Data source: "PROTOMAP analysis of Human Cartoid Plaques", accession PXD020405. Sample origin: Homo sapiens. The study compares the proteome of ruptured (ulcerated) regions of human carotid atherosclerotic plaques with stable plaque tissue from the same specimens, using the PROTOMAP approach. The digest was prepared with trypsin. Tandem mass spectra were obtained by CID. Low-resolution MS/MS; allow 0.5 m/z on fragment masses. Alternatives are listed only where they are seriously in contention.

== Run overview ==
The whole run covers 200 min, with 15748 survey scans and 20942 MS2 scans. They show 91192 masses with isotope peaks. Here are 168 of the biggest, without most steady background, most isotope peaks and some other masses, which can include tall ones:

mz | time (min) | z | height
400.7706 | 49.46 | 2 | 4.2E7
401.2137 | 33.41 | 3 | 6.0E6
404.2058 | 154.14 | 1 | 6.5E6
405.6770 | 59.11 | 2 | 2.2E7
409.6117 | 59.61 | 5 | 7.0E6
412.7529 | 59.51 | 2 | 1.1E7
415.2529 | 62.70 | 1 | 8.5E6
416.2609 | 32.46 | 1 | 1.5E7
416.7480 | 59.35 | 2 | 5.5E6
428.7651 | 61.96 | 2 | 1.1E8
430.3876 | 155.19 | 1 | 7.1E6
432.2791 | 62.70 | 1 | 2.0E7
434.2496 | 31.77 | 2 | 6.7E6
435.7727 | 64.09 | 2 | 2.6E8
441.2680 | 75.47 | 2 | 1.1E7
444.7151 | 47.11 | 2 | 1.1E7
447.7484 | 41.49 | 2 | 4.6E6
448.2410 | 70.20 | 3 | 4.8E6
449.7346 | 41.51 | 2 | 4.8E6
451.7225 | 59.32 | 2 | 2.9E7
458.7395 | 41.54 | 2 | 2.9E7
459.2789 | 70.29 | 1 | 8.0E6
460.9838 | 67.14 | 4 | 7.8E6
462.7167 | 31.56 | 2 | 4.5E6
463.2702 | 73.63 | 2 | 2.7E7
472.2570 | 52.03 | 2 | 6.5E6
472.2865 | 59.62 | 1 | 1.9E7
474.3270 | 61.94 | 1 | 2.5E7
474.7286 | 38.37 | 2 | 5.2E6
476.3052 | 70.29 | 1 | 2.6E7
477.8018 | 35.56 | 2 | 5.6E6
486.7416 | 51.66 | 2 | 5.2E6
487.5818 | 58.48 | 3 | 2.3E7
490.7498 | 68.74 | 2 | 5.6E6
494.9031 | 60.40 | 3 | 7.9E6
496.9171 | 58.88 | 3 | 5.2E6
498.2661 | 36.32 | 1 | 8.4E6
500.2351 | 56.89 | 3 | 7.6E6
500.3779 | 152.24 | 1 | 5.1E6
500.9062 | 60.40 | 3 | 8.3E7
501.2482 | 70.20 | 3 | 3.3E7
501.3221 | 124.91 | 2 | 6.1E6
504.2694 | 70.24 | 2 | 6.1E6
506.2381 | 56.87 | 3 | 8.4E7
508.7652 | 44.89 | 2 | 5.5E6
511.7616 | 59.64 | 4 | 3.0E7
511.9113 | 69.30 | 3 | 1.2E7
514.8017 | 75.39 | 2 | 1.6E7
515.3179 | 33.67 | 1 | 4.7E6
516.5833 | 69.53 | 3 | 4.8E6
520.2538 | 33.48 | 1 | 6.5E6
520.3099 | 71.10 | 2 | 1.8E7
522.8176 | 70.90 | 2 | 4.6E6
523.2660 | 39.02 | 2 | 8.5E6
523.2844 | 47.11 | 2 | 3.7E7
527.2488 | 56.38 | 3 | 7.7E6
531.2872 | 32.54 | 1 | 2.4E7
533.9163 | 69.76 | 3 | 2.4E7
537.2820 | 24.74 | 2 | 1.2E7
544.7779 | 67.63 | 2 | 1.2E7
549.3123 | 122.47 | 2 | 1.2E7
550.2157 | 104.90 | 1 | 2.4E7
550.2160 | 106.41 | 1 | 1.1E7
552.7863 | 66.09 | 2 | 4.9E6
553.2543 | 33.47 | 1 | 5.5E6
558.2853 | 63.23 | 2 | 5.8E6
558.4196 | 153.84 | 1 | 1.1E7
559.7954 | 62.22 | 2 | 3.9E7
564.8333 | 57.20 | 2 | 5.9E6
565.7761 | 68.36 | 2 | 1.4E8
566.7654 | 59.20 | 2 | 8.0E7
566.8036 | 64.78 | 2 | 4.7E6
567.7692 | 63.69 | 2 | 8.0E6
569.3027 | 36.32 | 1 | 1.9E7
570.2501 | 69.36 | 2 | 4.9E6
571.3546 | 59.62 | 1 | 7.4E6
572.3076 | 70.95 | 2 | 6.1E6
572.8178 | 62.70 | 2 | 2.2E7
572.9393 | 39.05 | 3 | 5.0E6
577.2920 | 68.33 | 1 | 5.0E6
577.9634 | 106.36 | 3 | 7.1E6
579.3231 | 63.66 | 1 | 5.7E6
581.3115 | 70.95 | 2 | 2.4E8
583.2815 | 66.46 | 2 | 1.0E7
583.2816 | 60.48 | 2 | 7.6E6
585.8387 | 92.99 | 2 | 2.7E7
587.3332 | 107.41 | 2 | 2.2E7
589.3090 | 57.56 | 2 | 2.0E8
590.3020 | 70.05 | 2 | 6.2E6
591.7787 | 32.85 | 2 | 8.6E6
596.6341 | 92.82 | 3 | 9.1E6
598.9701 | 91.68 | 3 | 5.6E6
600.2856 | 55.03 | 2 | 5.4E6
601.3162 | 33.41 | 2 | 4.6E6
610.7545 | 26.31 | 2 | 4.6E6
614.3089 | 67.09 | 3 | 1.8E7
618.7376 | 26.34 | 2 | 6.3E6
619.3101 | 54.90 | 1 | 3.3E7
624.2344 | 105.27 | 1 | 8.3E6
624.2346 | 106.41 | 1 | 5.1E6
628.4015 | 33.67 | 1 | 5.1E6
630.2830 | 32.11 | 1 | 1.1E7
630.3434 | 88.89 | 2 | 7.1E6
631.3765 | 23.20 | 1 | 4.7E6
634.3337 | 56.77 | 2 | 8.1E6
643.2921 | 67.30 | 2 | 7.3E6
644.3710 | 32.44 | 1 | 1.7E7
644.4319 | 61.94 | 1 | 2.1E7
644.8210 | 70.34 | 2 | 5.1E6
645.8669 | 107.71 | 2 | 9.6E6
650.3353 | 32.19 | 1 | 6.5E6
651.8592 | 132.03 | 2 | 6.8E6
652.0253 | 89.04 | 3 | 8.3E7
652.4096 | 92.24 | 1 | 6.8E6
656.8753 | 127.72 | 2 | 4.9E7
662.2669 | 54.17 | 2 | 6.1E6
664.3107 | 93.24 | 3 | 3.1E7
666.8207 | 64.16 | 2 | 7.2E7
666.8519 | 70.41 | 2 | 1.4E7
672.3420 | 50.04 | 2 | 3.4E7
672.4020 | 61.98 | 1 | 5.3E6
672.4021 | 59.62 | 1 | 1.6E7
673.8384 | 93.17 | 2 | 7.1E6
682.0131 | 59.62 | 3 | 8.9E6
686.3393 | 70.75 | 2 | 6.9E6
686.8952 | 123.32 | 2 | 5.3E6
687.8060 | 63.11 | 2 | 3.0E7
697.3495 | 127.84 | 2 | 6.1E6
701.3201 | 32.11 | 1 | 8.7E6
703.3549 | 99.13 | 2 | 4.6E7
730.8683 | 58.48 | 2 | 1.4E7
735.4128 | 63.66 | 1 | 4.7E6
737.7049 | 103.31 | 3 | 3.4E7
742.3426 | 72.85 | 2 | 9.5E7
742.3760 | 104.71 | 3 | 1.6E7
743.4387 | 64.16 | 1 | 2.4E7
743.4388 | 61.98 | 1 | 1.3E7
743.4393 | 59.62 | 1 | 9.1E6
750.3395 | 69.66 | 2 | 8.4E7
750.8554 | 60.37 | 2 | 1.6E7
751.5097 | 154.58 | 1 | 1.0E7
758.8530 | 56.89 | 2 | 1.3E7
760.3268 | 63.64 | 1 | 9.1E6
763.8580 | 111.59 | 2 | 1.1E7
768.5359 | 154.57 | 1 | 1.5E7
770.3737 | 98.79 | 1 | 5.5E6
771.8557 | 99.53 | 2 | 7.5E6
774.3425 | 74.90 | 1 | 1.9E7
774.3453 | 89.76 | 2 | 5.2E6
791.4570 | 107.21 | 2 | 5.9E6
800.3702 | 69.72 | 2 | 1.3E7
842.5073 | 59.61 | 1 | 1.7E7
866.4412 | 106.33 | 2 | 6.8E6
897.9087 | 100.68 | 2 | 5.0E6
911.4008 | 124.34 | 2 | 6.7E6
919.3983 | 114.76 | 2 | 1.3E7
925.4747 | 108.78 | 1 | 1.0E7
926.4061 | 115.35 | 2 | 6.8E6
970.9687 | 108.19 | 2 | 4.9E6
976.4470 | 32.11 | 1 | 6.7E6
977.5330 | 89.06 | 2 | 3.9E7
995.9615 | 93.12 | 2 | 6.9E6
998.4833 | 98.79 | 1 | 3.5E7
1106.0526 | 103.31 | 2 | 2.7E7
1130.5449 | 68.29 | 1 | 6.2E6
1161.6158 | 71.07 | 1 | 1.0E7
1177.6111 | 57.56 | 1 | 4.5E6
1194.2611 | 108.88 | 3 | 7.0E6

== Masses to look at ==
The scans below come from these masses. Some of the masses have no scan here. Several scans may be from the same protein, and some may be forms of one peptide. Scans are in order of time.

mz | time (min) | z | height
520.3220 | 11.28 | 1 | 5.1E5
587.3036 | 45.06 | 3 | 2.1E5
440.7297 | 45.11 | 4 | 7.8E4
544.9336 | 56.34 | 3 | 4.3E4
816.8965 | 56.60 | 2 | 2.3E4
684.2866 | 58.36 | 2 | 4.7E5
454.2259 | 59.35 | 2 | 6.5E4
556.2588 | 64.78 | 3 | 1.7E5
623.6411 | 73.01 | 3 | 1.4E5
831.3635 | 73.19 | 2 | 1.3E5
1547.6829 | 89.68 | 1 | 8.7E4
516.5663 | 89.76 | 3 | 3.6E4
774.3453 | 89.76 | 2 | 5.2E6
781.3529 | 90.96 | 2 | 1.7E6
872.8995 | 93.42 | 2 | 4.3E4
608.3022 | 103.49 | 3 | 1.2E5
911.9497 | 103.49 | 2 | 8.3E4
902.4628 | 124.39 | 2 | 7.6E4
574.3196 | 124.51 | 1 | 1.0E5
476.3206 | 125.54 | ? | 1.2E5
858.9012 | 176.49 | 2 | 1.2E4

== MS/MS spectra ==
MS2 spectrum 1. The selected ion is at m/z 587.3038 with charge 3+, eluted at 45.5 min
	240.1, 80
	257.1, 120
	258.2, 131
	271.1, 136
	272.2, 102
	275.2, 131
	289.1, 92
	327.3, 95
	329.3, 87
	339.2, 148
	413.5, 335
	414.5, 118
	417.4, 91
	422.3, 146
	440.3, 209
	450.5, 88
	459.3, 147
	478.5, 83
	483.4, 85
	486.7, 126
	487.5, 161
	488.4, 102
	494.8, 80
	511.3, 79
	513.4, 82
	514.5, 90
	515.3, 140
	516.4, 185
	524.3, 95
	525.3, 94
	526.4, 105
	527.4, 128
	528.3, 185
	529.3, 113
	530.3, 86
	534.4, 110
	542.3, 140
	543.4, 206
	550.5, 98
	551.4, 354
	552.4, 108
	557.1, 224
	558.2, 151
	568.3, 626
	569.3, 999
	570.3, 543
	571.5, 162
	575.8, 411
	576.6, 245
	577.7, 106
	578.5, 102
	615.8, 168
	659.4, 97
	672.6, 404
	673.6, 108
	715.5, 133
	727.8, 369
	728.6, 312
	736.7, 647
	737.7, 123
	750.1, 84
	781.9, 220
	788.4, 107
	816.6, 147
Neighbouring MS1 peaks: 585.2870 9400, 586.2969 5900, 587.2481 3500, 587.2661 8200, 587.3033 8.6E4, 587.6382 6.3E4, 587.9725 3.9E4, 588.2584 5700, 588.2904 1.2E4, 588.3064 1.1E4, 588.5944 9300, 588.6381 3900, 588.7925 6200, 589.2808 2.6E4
Fragment annotation:
275.2 → y2 +KK
516.4 → y4 +LQ
715.5 → y6 +QA
422.3 → y7++ +Q
486.7 → y8++ +E
551.4 → y9++ +E
615.8 → y10++ +E
672.6 → y11++ +L
736.7 → y12++ +Q
289.1 → b2 +C(cam)K
659.4 → b5 +QLE
788.4 → b6 +E
459.3 → b7++ +E
569.3 → y5-H2O
271.1 → b2-H2O
Sequence: C(cam)KQLEEEQQALQKK
Probability correct: 0.99
Protein: Tropomyosin beta chain (TPM2, P07951)

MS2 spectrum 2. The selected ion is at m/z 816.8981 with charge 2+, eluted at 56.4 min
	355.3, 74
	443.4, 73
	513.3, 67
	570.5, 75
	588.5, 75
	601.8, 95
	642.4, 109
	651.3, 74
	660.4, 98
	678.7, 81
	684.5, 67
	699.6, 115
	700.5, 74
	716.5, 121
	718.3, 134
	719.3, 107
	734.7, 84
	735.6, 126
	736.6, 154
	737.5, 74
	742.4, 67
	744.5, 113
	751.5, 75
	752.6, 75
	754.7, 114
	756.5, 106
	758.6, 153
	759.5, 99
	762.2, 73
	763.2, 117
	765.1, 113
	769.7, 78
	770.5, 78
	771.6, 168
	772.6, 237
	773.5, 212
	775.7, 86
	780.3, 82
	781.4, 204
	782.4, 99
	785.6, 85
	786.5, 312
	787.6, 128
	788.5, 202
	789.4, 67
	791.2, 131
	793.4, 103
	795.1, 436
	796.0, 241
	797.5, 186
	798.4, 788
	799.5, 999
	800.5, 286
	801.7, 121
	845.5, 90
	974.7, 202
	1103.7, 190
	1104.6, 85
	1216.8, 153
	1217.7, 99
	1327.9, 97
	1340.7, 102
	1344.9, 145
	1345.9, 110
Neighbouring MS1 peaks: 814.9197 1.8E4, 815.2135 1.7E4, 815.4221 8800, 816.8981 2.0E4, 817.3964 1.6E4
Fragment annotation:
588.5 → y5
716.5 → y6 +Q
845.5 → y7 +E
974.7 → y8 +E
1103.7 → y9 +E
1216.8 → y10 +L
1344.9 → y11 +Q
788.5 → b6
443.4 → y4-NH3
570.5 → y5-H2O
699.6 → y6-NH3
513.3 → b4-NH3
642.4 → b5-NH3
770.5 → b6-H2O
771.6 → b6-NH3
1340.7 → b11-NH3
789.4 → b6 isotope
1104.6 → y9 isotope
1217.7 → y10 isotope
1345.9 → y11 isotope
Sequence: C(cam)KQLEEEQQALQ(deam)K
Probability correct: 0.65
Also possible: C(cam)KQLEEEQQ(deam)ALQK (0.25); C(cam)KQLEEEQ(deam)QALQK (0.05)
Same sequence; the site is what is uncertain.
Protein: Tropomyosin beta chain (TPM2, P07951)

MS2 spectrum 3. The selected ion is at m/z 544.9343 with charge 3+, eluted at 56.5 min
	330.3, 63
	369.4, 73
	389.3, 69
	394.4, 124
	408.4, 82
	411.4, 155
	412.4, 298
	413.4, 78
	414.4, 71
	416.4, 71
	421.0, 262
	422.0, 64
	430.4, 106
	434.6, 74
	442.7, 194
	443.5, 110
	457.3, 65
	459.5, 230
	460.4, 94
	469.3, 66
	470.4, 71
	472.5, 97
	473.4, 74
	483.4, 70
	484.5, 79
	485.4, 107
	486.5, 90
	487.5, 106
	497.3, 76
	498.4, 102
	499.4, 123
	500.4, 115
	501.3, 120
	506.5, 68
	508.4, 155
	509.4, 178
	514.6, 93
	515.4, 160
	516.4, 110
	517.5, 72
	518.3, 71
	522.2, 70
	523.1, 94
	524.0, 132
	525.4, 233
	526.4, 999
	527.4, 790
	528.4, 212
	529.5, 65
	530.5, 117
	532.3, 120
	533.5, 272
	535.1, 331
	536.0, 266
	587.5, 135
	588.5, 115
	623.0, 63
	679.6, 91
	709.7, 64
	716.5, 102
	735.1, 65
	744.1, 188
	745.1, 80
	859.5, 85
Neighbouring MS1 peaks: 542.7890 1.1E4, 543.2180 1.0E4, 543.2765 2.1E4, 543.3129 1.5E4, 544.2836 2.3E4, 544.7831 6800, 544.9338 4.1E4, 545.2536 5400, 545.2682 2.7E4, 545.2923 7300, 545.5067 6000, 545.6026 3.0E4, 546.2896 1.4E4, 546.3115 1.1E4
Fragment annotation:
716.5 → y6
330.3 → b5++
459.5 → b7++ +EE
523.1 → b8++ +Q
587.5 → b9++ +Q
623.0 → b10++ +A
679.6 → b11++ +L
744.1 → b12++ +Q(deam)
Sequence: C(cam)KQLEEEQQALQ(deam)K
Probability correct: 0.85
Also possible: C(cam)KQLEEEQQ(deam)ALQK (0.05)
Same sequence; the site is what is uncertain.
Protein: Tropomyosin beta chain (TPM2, P07951)

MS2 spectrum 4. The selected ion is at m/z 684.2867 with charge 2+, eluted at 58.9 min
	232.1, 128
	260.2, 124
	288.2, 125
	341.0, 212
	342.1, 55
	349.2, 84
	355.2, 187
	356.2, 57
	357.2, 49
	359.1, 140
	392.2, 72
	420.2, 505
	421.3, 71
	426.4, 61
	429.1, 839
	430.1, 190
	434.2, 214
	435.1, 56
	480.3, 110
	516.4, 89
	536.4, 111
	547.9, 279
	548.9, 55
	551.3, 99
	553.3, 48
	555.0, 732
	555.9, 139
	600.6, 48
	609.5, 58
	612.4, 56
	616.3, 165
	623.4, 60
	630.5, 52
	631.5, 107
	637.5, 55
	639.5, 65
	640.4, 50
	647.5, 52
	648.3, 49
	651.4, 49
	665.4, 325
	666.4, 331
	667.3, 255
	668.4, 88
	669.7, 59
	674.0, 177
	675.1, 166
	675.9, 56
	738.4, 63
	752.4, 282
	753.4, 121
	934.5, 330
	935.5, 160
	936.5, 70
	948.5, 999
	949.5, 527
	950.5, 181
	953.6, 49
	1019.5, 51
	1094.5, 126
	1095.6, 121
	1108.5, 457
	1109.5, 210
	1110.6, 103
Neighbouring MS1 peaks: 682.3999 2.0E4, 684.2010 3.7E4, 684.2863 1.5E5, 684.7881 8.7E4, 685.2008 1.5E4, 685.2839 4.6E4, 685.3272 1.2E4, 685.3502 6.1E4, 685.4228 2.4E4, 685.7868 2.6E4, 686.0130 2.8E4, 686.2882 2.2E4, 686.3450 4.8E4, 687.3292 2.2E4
Fragment annotation:
349.2 → y2 +C(pam)R
480.3 → y3 +M
551.3 → y4 +A
665.4 → y5 +N
752.4 → y6 +S
426.4 → y7++ +V
948.5 → y8 +P
1108.5 → y9 +C(cam)
555.0 → y9++
260.2 → b2 +C(cam)V
420.2 → b3 +C(cam)
616.3 → b5 +PV
1019.5 → b9
392.2 → a3
421.3 → b3 isotope
753.4 → y6 isotope
949.5 → y8 isotope
1109.5 → y9 isotope
Sequence: C(cam)VC(cam)PVSNAMC(pam)R
Probability correct: 0.75
Protein: EGF-containing fibulin-like extracellular matrix protein 1 (EFEMP1, Q12805), if the peptide is right

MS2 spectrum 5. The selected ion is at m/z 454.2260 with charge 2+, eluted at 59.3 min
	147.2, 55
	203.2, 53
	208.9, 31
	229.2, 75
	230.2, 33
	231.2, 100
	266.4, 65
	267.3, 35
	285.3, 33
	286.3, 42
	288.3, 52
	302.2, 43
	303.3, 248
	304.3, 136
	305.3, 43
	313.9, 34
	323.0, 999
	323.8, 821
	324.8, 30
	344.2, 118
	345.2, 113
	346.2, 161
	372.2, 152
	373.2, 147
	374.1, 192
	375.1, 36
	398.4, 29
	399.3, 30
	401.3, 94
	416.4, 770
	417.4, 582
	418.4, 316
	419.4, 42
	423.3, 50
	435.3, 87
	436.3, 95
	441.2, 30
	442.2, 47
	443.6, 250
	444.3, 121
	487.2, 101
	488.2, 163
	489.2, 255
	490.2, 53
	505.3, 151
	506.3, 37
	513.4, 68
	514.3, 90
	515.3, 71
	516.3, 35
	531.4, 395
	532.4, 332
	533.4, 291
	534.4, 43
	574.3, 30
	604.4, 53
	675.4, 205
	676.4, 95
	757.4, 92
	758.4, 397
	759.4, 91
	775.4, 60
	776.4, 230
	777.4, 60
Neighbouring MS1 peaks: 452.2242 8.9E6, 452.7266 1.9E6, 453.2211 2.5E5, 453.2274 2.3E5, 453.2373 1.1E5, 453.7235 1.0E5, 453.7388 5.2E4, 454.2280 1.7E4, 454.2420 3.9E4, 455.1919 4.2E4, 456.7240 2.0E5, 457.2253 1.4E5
Fragment annotation:
147.2 → y1 +K
346.2 → y3 +KA
417.4 → y4 +A
532.4 → y5 +D
775.4 → y7 +QD
373.2 → b3 +EQD
488.2 → b4 +D
344.2 → b6++ +AK
758.4 → b7 +A
399.3 → y4-H2O
514.3 → y5-H2O
757.4 → y7-H2O
759.4 → b7 isotope
Sequence: EQDDAKAK with an M+3 precursor
Probability correct: 0.99
Protein: Coiled-coil domain-containing protein 141 (CCDC141, Q6ZP82)

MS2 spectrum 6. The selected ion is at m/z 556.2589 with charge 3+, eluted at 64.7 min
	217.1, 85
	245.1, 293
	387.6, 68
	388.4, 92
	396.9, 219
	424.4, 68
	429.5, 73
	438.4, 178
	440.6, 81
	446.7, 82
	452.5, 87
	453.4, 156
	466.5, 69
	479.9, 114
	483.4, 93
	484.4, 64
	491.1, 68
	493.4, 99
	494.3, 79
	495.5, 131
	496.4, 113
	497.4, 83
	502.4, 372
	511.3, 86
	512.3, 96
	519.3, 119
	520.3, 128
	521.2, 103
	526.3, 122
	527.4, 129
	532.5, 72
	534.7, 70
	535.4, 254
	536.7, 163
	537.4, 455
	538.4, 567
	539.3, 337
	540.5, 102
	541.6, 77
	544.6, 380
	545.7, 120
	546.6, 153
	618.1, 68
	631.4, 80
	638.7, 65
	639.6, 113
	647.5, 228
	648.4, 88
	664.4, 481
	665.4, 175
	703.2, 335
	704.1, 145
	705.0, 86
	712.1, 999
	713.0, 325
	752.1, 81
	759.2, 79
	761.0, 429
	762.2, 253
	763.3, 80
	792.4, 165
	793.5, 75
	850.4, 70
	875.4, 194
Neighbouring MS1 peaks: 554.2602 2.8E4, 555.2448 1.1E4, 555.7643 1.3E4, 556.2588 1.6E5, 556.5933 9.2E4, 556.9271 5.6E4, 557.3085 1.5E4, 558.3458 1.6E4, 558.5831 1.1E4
Fragment annotation:
388.4 → y3 +QLK
535.4 → y4 +M(ox)
664.4 → y5 +E
792.4 → y6 +Q
396.9 → y6++
453.4 → y7++ +L
647.5 → y10++ +KME
712.1 → y11++ +E
245.1 → b2 +DE
875.4 → b7
438.4 → b7++
502.4 → b8++ +Q
761.0 → b12++
493.4 → b8-H2O++
631.4 → b10-H2O++
217.1 → a2
665.4 → y5 isotope
793.5 → y6 isotope
Sequence: DEEKMELQEM(ox)QLK
Probability correct: 0.50
Also possible: DEEKMEIQEM(ox)QLK (0.50)
The sequence fits with Ile and with Leu.
Protein: Tropomyosin beta chain (TPM2, P07951) (or a close relative)

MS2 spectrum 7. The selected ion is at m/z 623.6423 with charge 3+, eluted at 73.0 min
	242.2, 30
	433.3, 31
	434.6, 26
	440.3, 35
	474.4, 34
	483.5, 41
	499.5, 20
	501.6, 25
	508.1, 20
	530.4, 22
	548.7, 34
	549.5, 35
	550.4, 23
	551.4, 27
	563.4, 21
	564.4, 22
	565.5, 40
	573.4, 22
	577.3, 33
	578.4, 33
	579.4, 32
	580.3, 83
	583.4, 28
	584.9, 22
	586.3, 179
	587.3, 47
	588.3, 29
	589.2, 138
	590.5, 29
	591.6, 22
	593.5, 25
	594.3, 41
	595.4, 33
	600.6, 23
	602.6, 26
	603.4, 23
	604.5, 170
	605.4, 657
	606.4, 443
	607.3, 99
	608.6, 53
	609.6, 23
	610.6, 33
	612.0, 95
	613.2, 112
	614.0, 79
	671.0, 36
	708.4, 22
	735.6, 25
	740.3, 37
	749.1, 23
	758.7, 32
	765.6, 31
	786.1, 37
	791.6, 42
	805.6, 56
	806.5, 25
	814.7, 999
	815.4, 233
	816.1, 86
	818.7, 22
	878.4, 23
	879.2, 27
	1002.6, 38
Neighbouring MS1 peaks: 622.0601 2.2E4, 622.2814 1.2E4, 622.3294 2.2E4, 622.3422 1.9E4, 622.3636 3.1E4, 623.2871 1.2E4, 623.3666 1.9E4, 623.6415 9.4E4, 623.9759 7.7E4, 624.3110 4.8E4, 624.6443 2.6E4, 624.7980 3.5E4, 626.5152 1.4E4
Fragment annotation:
577.3 → y5
740.3 → y6 +Y
613.2 → y10++
671.0 → y11++ +D
786.1 → y13++ +TE
814.7 → y14++ +G
878.4 → y15++ +K
586.3 → y15+++
242.2 → b2 +LK
604.5 → y10-H2O++
580.3 → y15-H2O+++ or y15-NH3+++
Sequence: LKGTEDEVEKYS(fo)ESVK
Probability correct: 0.45
Also possible: LKGTEDEVEKYSES(fo)VK (0.45)
Same sequence; the site is what is uncertain.
Protein: Tropomyosin beta chain (TPM2, P07951)

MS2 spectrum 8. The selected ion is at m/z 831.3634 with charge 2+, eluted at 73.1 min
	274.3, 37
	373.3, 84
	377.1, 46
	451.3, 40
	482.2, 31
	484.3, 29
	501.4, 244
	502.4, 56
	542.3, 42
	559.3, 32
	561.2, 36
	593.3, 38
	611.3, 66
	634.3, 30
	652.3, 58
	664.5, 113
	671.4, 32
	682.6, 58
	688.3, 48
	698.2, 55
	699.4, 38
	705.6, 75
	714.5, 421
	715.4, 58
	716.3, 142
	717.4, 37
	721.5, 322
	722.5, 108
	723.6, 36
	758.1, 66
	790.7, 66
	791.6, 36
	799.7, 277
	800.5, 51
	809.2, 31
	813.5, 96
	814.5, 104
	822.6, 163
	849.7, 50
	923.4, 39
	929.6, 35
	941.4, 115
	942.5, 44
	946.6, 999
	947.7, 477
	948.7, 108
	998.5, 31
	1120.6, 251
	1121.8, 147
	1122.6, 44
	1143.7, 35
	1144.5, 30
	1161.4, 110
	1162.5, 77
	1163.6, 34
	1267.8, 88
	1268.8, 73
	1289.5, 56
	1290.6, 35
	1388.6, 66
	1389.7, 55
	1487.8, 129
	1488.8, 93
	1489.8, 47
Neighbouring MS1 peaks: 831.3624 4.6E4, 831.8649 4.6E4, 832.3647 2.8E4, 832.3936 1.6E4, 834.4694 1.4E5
Fragment annotation:
274.3 → y2 +VR
373.3 → y3 +V
501.4 → y4 +Q
664.5 → y5 +Y
721.5 → y6 +G
849.7 → y7 +Q
946.6 → y8 +P
1120.6 → y9 +C(pam)
1267.8 → y10 +M(ox)
714.5 → y11++ +C(cam)
758.1 → y12++ +S
542.3 → b4
716.3 → b5 +C(pam)
813.5 → b6 +P
941.4 → b7 +Q
998.5 → b8 +G
1161.4 → b9 +Y
1289.5 → b10 +Q
1388.6 → b11 +V
1487.8 → b12 +V
484.3 → y4-NH3
929.6 → y8-NH3
377.1 → b3-H2O
698.2 → b5-H2O
923.4 → b7-H2O
688.3 → a5
822.6 → prec-H2O++
502.4 → y4 isotope
717.4 → b5 isotope
722.5 → y6 isotope
942.5 → b7 isotope
947.7 → y8 isotope
1121.8 → y9 isotope
1162.5 → b9 isotope
1268.8 → y10 isotope
1290.6 → b10 isotope
1389.7 → b11 isotope
1488.8 → b12 isotope
Sequence: FSC(cam)M(ox)C(pam)PQGYQVVR
Probability correct: 0.90
Protein: EGF-containing fibulin-like extracellular matrix protein 1 (EFEMP1, Q12805)

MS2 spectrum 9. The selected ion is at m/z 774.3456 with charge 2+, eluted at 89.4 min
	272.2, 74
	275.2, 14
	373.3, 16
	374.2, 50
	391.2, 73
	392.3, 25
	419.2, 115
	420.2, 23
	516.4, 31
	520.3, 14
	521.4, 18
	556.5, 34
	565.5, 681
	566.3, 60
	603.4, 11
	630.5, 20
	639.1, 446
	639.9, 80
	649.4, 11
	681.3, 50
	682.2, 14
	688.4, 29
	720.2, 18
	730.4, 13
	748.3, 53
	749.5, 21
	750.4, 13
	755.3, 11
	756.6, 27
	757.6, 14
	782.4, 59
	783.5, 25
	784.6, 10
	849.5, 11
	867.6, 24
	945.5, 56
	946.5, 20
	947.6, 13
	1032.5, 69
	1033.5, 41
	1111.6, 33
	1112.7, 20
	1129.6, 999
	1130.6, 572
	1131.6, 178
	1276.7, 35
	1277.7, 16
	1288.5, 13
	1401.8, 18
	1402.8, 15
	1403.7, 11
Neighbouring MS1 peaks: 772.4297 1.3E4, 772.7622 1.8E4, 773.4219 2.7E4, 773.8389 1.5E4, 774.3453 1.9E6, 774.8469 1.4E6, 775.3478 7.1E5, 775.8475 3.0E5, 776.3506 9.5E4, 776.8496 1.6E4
Fragment annotation:
521.4 → y4
681.3 → y5 +C(cam)
782.4 → y6 +T
945.5 → y7 +Y
1032.5 → y8 +S
1129.6 → y9 +P
565.5 → y9++
1276.7 → y10 +F
639.1 → y10++
688.4 → y11++ +V
272.2 → b3 +GDV
419.2 → b4 +F
516.4 → b5 +P
603.4 → b6 +S
867.6 → b8 +YT
1288.5 → b11 +C(cam)TC(cam)
1111.6 → y9-H2O
556.5 → y9-H2O++
748.3 → b7-H2O
849.5 → b8-H2O
391.2 → a4
682.2 → y5 isotope
749.5 → b7-H2O isotope
783.5 → y6 isotope
946.5 → y7 isotope
1033.5 → y8 isotope
1112.7 → y9-H2O isotope
1130.6 → y9 isotope
1277.7 → y10 isotope
Sequence: GDVFPSYTC(cam)TC(cam)LK
Probability correct: 0.99
Protein: Lactadherin (MFGE8, Q08431)

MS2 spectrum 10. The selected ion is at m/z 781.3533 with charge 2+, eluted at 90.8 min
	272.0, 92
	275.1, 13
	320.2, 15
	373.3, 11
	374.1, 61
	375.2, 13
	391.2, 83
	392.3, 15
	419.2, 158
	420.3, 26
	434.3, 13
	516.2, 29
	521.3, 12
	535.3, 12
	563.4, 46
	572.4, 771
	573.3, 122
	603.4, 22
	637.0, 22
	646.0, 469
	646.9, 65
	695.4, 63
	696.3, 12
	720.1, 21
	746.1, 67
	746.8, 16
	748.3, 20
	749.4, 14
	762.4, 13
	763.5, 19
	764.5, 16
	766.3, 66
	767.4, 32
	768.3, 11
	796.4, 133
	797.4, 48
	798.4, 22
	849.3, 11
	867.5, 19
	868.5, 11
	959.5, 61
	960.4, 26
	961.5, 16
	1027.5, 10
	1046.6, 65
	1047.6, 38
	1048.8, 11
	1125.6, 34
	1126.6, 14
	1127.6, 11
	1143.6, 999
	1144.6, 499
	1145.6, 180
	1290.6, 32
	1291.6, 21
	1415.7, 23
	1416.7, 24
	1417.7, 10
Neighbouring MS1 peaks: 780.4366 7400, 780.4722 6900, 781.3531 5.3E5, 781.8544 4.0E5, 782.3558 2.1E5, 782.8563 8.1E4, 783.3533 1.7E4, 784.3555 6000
Against scan 9, the neutral mass is about 14.02 Da heavier. The peaks in common include scan 9's b3, b4, b5 and b6. Moved by the same mass: scan 9's y4 to 535.3, y6 to 796.4, y7 to 959.5, y8 to 1046.6, y9 to 1143.6.
Fragment annotation:
434.3 → y3 +C(pam)LK
535.3 → y4 +T
796.4 → y6 +TC(cam)
959.5 → y7 +Y
1046.6 → y8 +S
1143.6 → y9 +P
572.4 → y9++
1290.6 → y10 +F
646.0 → y10++
272.0 → b3 +GDV
419.2 → b4 +F
516.2 → b5 +P
603.4 → b6 +S
766.3 → b7 +Y
1415.7 → b12
1125.6 → y9-H2O
563.4 → y9-H2O++
637.0 → y10-H2O++
391.2 → a4
420.3 → b4 isotope
767.4 → b7 isotope
797.4 → y6 isotope
960.4 → y7 isotope
1047.6 → y8 isotope
1144.6 → y9 isotope
1291.6 → y10 isotope
1416.7 → b12 isotope
Sequence: GDVFPSYTC(cam)TC(pam)LK
Probability correct: 0.75
Protein: Lactadherin (MFGE8, Q08431), if the peptide is right

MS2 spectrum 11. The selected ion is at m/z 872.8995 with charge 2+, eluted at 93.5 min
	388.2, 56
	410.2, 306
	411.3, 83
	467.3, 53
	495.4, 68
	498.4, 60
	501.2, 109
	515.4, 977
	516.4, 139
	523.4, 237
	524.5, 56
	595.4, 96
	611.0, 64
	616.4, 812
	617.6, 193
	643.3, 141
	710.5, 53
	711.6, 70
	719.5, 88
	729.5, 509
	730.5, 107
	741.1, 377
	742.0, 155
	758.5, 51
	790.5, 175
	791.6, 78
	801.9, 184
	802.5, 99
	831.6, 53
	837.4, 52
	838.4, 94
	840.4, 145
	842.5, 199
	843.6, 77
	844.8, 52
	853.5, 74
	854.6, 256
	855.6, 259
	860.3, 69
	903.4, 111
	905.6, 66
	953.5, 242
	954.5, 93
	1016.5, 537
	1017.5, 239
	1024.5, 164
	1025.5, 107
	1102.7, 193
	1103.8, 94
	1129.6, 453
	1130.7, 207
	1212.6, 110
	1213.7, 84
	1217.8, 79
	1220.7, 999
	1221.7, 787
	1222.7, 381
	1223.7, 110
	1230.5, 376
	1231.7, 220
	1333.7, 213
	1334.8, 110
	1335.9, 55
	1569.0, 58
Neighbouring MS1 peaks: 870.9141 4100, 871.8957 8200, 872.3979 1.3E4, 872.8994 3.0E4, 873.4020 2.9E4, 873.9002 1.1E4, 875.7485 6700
Fragment annotation:
515.4 → y4
616.4 → y5 +T
729.5 → y6 +L
842.5 → y7 +I
1102.7 → y9 +PY
1217.8 → y10 +D
801.9 → y13++ +PC(cam)Q
643.3 → b5
903.4 → b7 +PY
1016.5 → b8 +I
1129.6 → b9 +L
1230.5 → b10 +T
498.4 → y4-NH3
711.6 → y6-H2O
1212.6 → b10-H2O
516.4 → y4 isotope
617.6 → y5 isotope
730.5 → y6 isotope
843.6 → y7 isotope
1017.5 → b8 isotope
1103.8 → y9 isotope
1130.7 → b9 isotope
1213.7 → b10-H2O isotope
1231.7 → b10 isotope
Sequence: (fo)-NPC(cam)QDPYILTPENR
Probability correct: 0.90
Protein: EGF-containing fibulin-like extracellular matrix protein 1 (EFEMP1, Q12805)

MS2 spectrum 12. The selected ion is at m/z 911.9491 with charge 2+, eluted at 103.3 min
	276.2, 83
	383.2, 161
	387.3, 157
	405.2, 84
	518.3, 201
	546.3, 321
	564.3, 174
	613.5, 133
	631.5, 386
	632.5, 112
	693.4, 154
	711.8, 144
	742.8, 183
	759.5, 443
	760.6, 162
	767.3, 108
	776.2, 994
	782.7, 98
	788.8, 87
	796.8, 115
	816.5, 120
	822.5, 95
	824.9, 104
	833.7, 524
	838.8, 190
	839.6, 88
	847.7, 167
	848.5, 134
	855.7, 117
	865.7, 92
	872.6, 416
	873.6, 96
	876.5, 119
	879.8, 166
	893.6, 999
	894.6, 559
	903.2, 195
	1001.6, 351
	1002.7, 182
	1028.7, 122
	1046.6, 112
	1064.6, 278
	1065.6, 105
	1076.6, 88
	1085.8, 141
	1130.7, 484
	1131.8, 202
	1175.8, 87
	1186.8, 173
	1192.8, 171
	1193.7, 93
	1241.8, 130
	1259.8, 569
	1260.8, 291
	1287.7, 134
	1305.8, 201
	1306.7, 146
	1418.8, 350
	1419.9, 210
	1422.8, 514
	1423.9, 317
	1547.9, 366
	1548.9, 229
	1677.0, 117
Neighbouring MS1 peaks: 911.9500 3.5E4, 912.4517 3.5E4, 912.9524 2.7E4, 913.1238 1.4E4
Fragment annotation:
276.2 → y2 +EK
405.2 → y3 +E
518.3 → y4 +L
631.5 → y5 +L
759.5 → y6 +K
872.6 → y7 +I
1001.6 → y8 +E
1130.7 → y9 +E
1259.8 → y10 +E
1422.8 → y11 +Y
776.2 → y12++ +K
833.7 → y13++ +D
564.3 → b4
693.4 → b5 +E
822.5 → b6 +E
1064.6 → b8 +EI
1305.8 → b10 +KL
1418.8 → b11 +L
1547.9 → b12 +E
1677.0 → b13 +E
387.3 → y3-H2O
613.5 → y5-H2O
1241.8 → y10-H2O
383.2 → b3-H2O
546.3 → b4-H2O
1046.6 → b8-H2O
1287.7 → b10-H2O
903.2 → prec-H2O++
632.5 → y5 isotope
760.6 → y6 isotope
873.6 → y7 isotope
1002.7 → y8 isotope
1065.6 → b8 isotope
1131.8 → y9 isotope
1260.8 → y10 isotope
1306.7 → b10 isotope
1419.9 → b11 isotope
1423.9 → y11 isotope
1548.9 → b12 isotope
Sequence: (fo)-EDKYEEEIKLLEEK
Probability correct: 0.85
Protein: Tropomyosin beta chain (TPM2, P07951)

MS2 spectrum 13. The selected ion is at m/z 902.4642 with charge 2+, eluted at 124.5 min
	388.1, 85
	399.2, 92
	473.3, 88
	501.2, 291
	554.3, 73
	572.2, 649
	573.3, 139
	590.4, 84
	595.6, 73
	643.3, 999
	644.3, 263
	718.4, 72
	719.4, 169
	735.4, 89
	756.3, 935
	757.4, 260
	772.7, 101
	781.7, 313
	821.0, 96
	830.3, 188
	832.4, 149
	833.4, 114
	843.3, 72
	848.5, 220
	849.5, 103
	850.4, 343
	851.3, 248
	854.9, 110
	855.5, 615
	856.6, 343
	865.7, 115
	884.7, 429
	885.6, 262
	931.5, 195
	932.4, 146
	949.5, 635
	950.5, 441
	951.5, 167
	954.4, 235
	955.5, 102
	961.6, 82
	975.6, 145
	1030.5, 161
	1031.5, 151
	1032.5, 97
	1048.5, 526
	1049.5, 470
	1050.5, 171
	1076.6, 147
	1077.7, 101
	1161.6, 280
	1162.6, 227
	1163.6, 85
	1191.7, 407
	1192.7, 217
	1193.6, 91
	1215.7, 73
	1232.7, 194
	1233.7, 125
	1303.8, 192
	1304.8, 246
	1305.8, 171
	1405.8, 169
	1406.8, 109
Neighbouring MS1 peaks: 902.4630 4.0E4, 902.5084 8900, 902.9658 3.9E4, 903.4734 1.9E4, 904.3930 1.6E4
Fragment annotation:
590.4 → y6
719.4 → y7 +E
848.5 → y8 +E
961.6 → y9 +L
1076.6 → y10 +D
1191.7 → y11 +D
1304.8 → y12 +I
1405.8 → y13 +T
399.2 → b3 +(fo)-LEK
843.3 → b7
595.6 → b5-H2O
849.5 → y8 isotope
1077.7 → y10 isotope
1192.7 → y11 isotope
1305.8 → y12 isotope
1406.8 → y13 isotope
Sequence: (fo)-LEKTIDDLEETLASAK
Probability correct: 0.75
Also possible: LEK(fo)TIDDLEETLASAK (0.15)
Same sequence; the site is what is uncertain.
Protein: a variant or close relative of Tropomyosin beta chain (TPM2, P07951)

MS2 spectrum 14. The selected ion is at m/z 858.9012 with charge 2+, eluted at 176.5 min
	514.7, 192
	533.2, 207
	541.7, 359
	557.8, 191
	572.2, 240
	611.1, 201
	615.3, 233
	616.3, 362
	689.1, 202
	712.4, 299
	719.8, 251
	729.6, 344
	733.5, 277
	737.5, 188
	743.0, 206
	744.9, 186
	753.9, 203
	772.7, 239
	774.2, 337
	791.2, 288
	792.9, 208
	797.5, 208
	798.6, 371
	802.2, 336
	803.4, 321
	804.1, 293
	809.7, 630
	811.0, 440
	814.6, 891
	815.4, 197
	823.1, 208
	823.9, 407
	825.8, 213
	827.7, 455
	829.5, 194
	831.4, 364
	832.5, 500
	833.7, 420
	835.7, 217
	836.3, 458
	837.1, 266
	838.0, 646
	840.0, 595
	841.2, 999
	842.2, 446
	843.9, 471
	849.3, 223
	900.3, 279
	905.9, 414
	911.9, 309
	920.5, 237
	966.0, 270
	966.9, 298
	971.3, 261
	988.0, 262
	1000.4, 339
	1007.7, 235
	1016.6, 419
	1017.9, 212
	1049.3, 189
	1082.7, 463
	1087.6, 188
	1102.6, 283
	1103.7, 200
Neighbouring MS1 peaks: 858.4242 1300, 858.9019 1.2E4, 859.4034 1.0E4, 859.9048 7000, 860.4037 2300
Against scan 11, this peptide measures about 28.00 Da lighter. Recurring here: scan 11's y5, y6, y9 and y13++. Moved by the same mass: scan 11's b5 to 615.3.
Fragment annotation:
616.3 → y5
729.6 → y6 +L
1102.6 → y9 +PYI
802.2 → y13++
615.3 → b5
712.4 → b6 or y6-NH3
1103.7 → y9 isotope
Sequence: NPC(cam)QDPYILTPENR
Probability correct: 0.90
Protein: EGF-containing fibulin-like extracellular matrix protein 1 (EFEMP1, Q12805)

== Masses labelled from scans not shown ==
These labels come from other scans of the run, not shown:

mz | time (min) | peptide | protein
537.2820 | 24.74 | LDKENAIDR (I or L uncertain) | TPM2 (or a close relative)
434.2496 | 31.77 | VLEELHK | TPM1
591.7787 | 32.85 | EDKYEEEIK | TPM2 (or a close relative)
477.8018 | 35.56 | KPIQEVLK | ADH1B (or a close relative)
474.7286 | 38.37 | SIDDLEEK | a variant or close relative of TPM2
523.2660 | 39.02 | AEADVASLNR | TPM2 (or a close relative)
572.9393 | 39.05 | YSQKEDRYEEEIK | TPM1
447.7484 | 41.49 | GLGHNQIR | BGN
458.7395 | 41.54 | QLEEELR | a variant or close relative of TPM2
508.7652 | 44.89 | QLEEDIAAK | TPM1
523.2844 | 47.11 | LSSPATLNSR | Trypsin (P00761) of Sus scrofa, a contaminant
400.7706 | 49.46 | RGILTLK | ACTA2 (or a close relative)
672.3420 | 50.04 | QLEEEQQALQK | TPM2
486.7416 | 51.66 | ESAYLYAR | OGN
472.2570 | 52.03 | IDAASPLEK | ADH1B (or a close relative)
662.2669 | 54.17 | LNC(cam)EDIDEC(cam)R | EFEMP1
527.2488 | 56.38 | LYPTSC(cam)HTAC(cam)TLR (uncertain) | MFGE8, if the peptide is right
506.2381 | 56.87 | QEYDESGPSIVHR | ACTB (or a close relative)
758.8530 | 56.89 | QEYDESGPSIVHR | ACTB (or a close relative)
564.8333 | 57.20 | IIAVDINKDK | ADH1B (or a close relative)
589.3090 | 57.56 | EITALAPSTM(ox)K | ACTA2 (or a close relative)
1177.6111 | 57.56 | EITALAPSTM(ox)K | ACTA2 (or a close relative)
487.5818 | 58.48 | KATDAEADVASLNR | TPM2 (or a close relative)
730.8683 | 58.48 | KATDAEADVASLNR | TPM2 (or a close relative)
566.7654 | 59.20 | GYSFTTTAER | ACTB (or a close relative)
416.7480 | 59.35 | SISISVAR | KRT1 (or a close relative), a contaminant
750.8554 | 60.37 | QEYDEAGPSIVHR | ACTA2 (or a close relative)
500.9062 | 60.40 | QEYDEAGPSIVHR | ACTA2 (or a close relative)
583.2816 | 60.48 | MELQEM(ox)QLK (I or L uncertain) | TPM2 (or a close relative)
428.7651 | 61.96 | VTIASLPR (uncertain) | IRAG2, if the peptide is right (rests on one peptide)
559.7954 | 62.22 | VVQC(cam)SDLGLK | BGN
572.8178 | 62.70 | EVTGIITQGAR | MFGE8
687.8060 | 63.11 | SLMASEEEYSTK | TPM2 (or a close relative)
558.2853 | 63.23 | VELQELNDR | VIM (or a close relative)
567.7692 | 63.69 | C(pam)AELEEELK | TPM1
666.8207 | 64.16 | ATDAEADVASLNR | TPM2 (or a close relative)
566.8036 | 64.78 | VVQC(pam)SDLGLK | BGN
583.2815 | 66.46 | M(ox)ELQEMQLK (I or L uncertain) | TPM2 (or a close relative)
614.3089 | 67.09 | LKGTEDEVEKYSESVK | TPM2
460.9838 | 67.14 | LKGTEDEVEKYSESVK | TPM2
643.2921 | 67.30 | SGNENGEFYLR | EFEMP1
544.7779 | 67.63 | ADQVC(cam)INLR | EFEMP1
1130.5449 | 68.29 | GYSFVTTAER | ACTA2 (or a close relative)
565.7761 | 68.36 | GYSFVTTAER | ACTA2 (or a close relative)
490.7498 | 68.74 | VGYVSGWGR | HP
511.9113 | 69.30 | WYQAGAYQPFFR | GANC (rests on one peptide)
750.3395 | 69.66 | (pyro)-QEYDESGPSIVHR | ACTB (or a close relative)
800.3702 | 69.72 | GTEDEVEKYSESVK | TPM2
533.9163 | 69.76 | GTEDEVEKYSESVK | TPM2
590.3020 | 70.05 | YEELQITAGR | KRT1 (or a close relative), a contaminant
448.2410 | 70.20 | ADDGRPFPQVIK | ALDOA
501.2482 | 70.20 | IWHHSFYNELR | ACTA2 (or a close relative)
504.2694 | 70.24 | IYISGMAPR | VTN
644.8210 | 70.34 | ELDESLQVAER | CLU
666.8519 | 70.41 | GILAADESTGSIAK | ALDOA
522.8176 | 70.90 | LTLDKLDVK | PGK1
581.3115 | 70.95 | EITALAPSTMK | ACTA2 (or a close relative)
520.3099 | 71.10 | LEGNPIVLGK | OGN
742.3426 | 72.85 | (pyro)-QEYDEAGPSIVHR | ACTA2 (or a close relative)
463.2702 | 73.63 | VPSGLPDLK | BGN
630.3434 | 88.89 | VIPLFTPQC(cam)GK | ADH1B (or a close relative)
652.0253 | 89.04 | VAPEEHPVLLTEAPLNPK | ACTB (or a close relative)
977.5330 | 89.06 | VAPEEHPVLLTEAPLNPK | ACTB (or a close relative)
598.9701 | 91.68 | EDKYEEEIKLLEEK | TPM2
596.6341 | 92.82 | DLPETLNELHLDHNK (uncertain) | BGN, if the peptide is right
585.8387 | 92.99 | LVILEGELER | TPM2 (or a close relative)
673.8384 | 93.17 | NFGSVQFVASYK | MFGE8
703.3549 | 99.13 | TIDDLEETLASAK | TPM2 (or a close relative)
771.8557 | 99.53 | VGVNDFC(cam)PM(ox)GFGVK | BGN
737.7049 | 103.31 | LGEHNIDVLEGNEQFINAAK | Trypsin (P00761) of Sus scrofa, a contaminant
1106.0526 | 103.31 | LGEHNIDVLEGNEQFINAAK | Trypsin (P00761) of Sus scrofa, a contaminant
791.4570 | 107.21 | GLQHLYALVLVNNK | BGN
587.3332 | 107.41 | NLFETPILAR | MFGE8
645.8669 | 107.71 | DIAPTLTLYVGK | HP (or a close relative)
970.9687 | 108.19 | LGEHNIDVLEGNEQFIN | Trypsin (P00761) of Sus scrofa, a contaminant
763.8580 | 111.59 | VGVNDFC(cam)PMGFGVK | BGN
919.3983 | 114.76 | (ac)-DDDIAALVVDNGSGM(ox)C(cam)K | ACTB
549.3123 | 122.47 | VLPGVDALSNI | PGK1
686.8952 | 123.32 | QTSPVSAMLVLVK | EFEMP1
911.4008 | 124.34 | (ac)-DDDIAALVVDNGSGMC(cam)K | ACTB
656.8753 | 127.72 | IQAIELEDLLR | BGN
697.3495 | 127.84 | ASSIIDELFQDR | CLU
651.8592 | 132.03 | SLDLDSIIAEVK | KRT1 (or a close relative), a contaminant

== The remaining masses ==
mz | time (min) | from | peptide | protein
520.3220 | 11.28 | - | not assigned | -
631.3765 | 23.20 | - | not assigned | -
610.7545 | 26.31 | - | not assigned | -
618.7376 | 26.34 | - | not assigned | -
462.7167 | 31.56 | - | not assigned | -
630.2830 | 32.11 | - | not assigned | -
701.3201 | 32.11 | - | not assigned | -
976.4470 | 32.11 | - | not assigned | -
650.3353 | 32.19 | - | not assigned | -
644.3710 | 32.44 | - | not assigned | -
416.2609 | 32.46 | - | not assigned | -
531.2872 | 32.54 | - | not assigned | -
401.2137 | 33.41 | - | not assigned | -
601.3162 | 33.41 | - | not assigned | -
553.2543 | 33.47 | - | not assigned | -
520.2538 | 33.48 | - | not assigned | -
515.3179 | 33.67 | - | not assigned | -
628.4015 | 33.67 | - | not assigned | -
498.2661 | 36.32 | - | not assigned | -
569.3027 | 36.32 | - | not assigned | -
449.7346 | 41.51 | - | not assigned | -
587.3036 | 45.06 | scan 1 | C(cam)KQLEEEQQALQKK | TPM2
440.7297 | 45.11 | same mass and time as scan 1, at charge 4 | C(cam)KQLEEEQQALQKK | TPM2
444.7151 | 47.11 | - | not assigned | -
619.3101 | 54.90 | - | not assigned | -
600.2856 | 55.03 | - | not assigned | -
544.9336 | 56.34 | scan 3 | C(cam)KQLEEEQQALQ(deam)K (site uncertain) | TPM2
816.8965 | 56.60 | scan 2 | C(cam)KQLEEEQQALQ(deam)K (site uncertain) | TPM2
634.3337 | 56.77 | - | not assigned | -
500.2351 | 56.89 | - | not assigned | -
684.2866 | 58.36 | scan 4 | C(cam)VC(cam)PVSNAMC(pam)R (uncertain) | EFEMP1, if the peptide is right
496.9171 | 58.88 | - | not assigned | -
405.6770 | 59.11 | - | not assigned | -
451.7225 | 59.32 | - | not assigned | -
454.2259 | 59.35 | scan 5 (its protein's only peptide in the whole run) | EQDDAKAK with an M+3 precursor | CCDC141 (rests on one peptide)
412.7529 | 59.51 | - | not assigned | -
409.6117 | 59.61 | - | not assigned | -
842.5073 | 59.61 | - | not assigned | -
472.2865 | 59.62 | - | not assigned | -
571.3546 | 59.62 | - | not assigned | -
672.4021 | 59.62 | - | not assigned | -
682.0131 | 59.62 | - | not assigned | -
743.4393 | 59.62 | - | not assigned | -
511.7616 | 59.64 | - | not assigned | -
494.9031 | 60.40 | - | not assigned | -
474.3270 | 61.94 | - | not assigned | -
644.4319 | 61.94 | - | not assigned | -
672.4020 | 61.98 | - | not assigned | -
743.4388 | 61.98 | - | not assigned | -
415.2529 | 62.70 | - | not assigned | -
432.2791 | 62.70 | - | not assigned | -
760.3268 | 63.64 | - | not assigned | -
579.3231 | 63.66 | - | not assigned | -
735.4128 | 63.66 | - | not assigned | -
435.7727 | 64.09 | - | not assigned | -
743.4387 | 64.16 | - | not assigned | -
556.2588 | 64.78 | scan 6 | DEEKMELQEM(ox)QLK (I or L uncertain) | TPM2 (or a close relative)
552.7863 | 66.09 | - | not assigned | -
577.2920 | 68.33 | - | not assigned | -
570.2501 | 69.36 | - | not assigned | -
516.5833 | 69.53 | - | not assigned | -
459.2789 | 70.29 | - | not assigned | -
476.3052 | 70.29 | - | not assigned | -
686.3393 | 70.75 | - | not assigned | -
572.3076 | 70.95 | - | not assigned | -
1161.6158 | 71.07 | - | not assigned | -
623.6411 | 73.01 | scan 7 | LKGTEDEVEKYS(fo)ESVK (site uncertain) | TPM2
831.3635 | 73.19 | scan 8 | FSC(cam)M(ox)C(pam)PQGYQVVR | EFEMP1
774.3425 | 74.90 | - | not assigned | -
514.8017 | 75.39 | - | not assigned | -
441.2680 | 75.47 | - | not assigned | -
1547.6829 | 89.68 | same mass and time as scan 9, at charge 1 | GDVFPSYTC(cam)TC(cam)LK | MFGE8
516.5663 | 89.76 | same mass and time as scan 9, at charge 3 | GDVFPSYTC(cam)TC(cam)LK | MFGE8
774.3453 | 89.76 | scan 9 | GDVFPSYTC(cam)TC(cam)LK | MFGE8
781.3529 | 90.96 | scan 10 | GDVFPSYTC(cam)TC(pam)LK (uncertain) | MFGE8, if the peptide is right
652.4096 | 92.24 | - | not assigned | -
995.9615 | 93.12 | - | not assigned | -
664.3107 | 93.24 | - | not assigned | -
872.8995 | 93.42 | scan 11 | (fo)-NPC(cam)QDPYILTPENR | EFEMP1
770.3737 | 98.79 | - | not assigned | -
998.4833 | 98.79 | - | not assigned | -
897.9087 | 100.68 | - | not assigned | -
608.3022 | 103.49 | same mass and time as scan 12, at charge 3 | (fo)-EDKYEEEIKLLEEK | TPM2
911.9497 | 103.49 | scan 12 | (fo)-EDKYEEEIKLLEEK | TPM2
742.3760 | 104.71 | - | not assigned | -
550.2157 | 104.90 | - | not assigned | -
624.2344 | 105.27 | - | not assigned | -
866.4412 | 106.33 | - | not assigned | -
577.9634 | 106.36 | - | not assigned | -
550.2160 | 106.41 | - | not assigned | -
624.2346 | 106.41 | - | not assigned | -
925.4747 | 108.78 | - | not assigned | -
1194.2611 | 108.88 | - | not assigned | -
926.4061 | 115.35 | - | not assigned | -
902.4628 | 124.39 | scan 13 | (fo)-LEKTIDDLEETLASAK (site uncertain) | a variant or close relative of TPM2
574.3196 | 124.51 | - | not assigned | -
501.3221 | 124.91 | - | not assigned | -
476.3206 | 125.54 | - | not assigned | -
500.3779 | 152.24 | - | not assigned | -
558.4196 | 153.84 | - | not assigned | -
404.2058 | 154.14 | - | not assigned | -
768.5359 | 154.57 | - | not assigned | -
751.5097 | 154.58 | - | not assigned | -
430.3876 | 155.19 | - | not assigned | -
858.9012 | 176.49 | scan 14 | NPC(cam)QDPYILTPENR | EFEMP1

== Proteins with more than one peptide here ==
- Scans 1, 2, 3, 6, 7, 12 and 13: 6 peptides of Tropomyosin beta chain (TPM2, P07951) or of its close relatives.
- Scans 8, 11 and 14: 2 peptides of EGF-containing fibulin-like extracellular matrix protein 1 (EFEMP1, Q12805). These scans cover residues 316-328 and 363-376 of its 493 residues. Scan 4 may belong here too.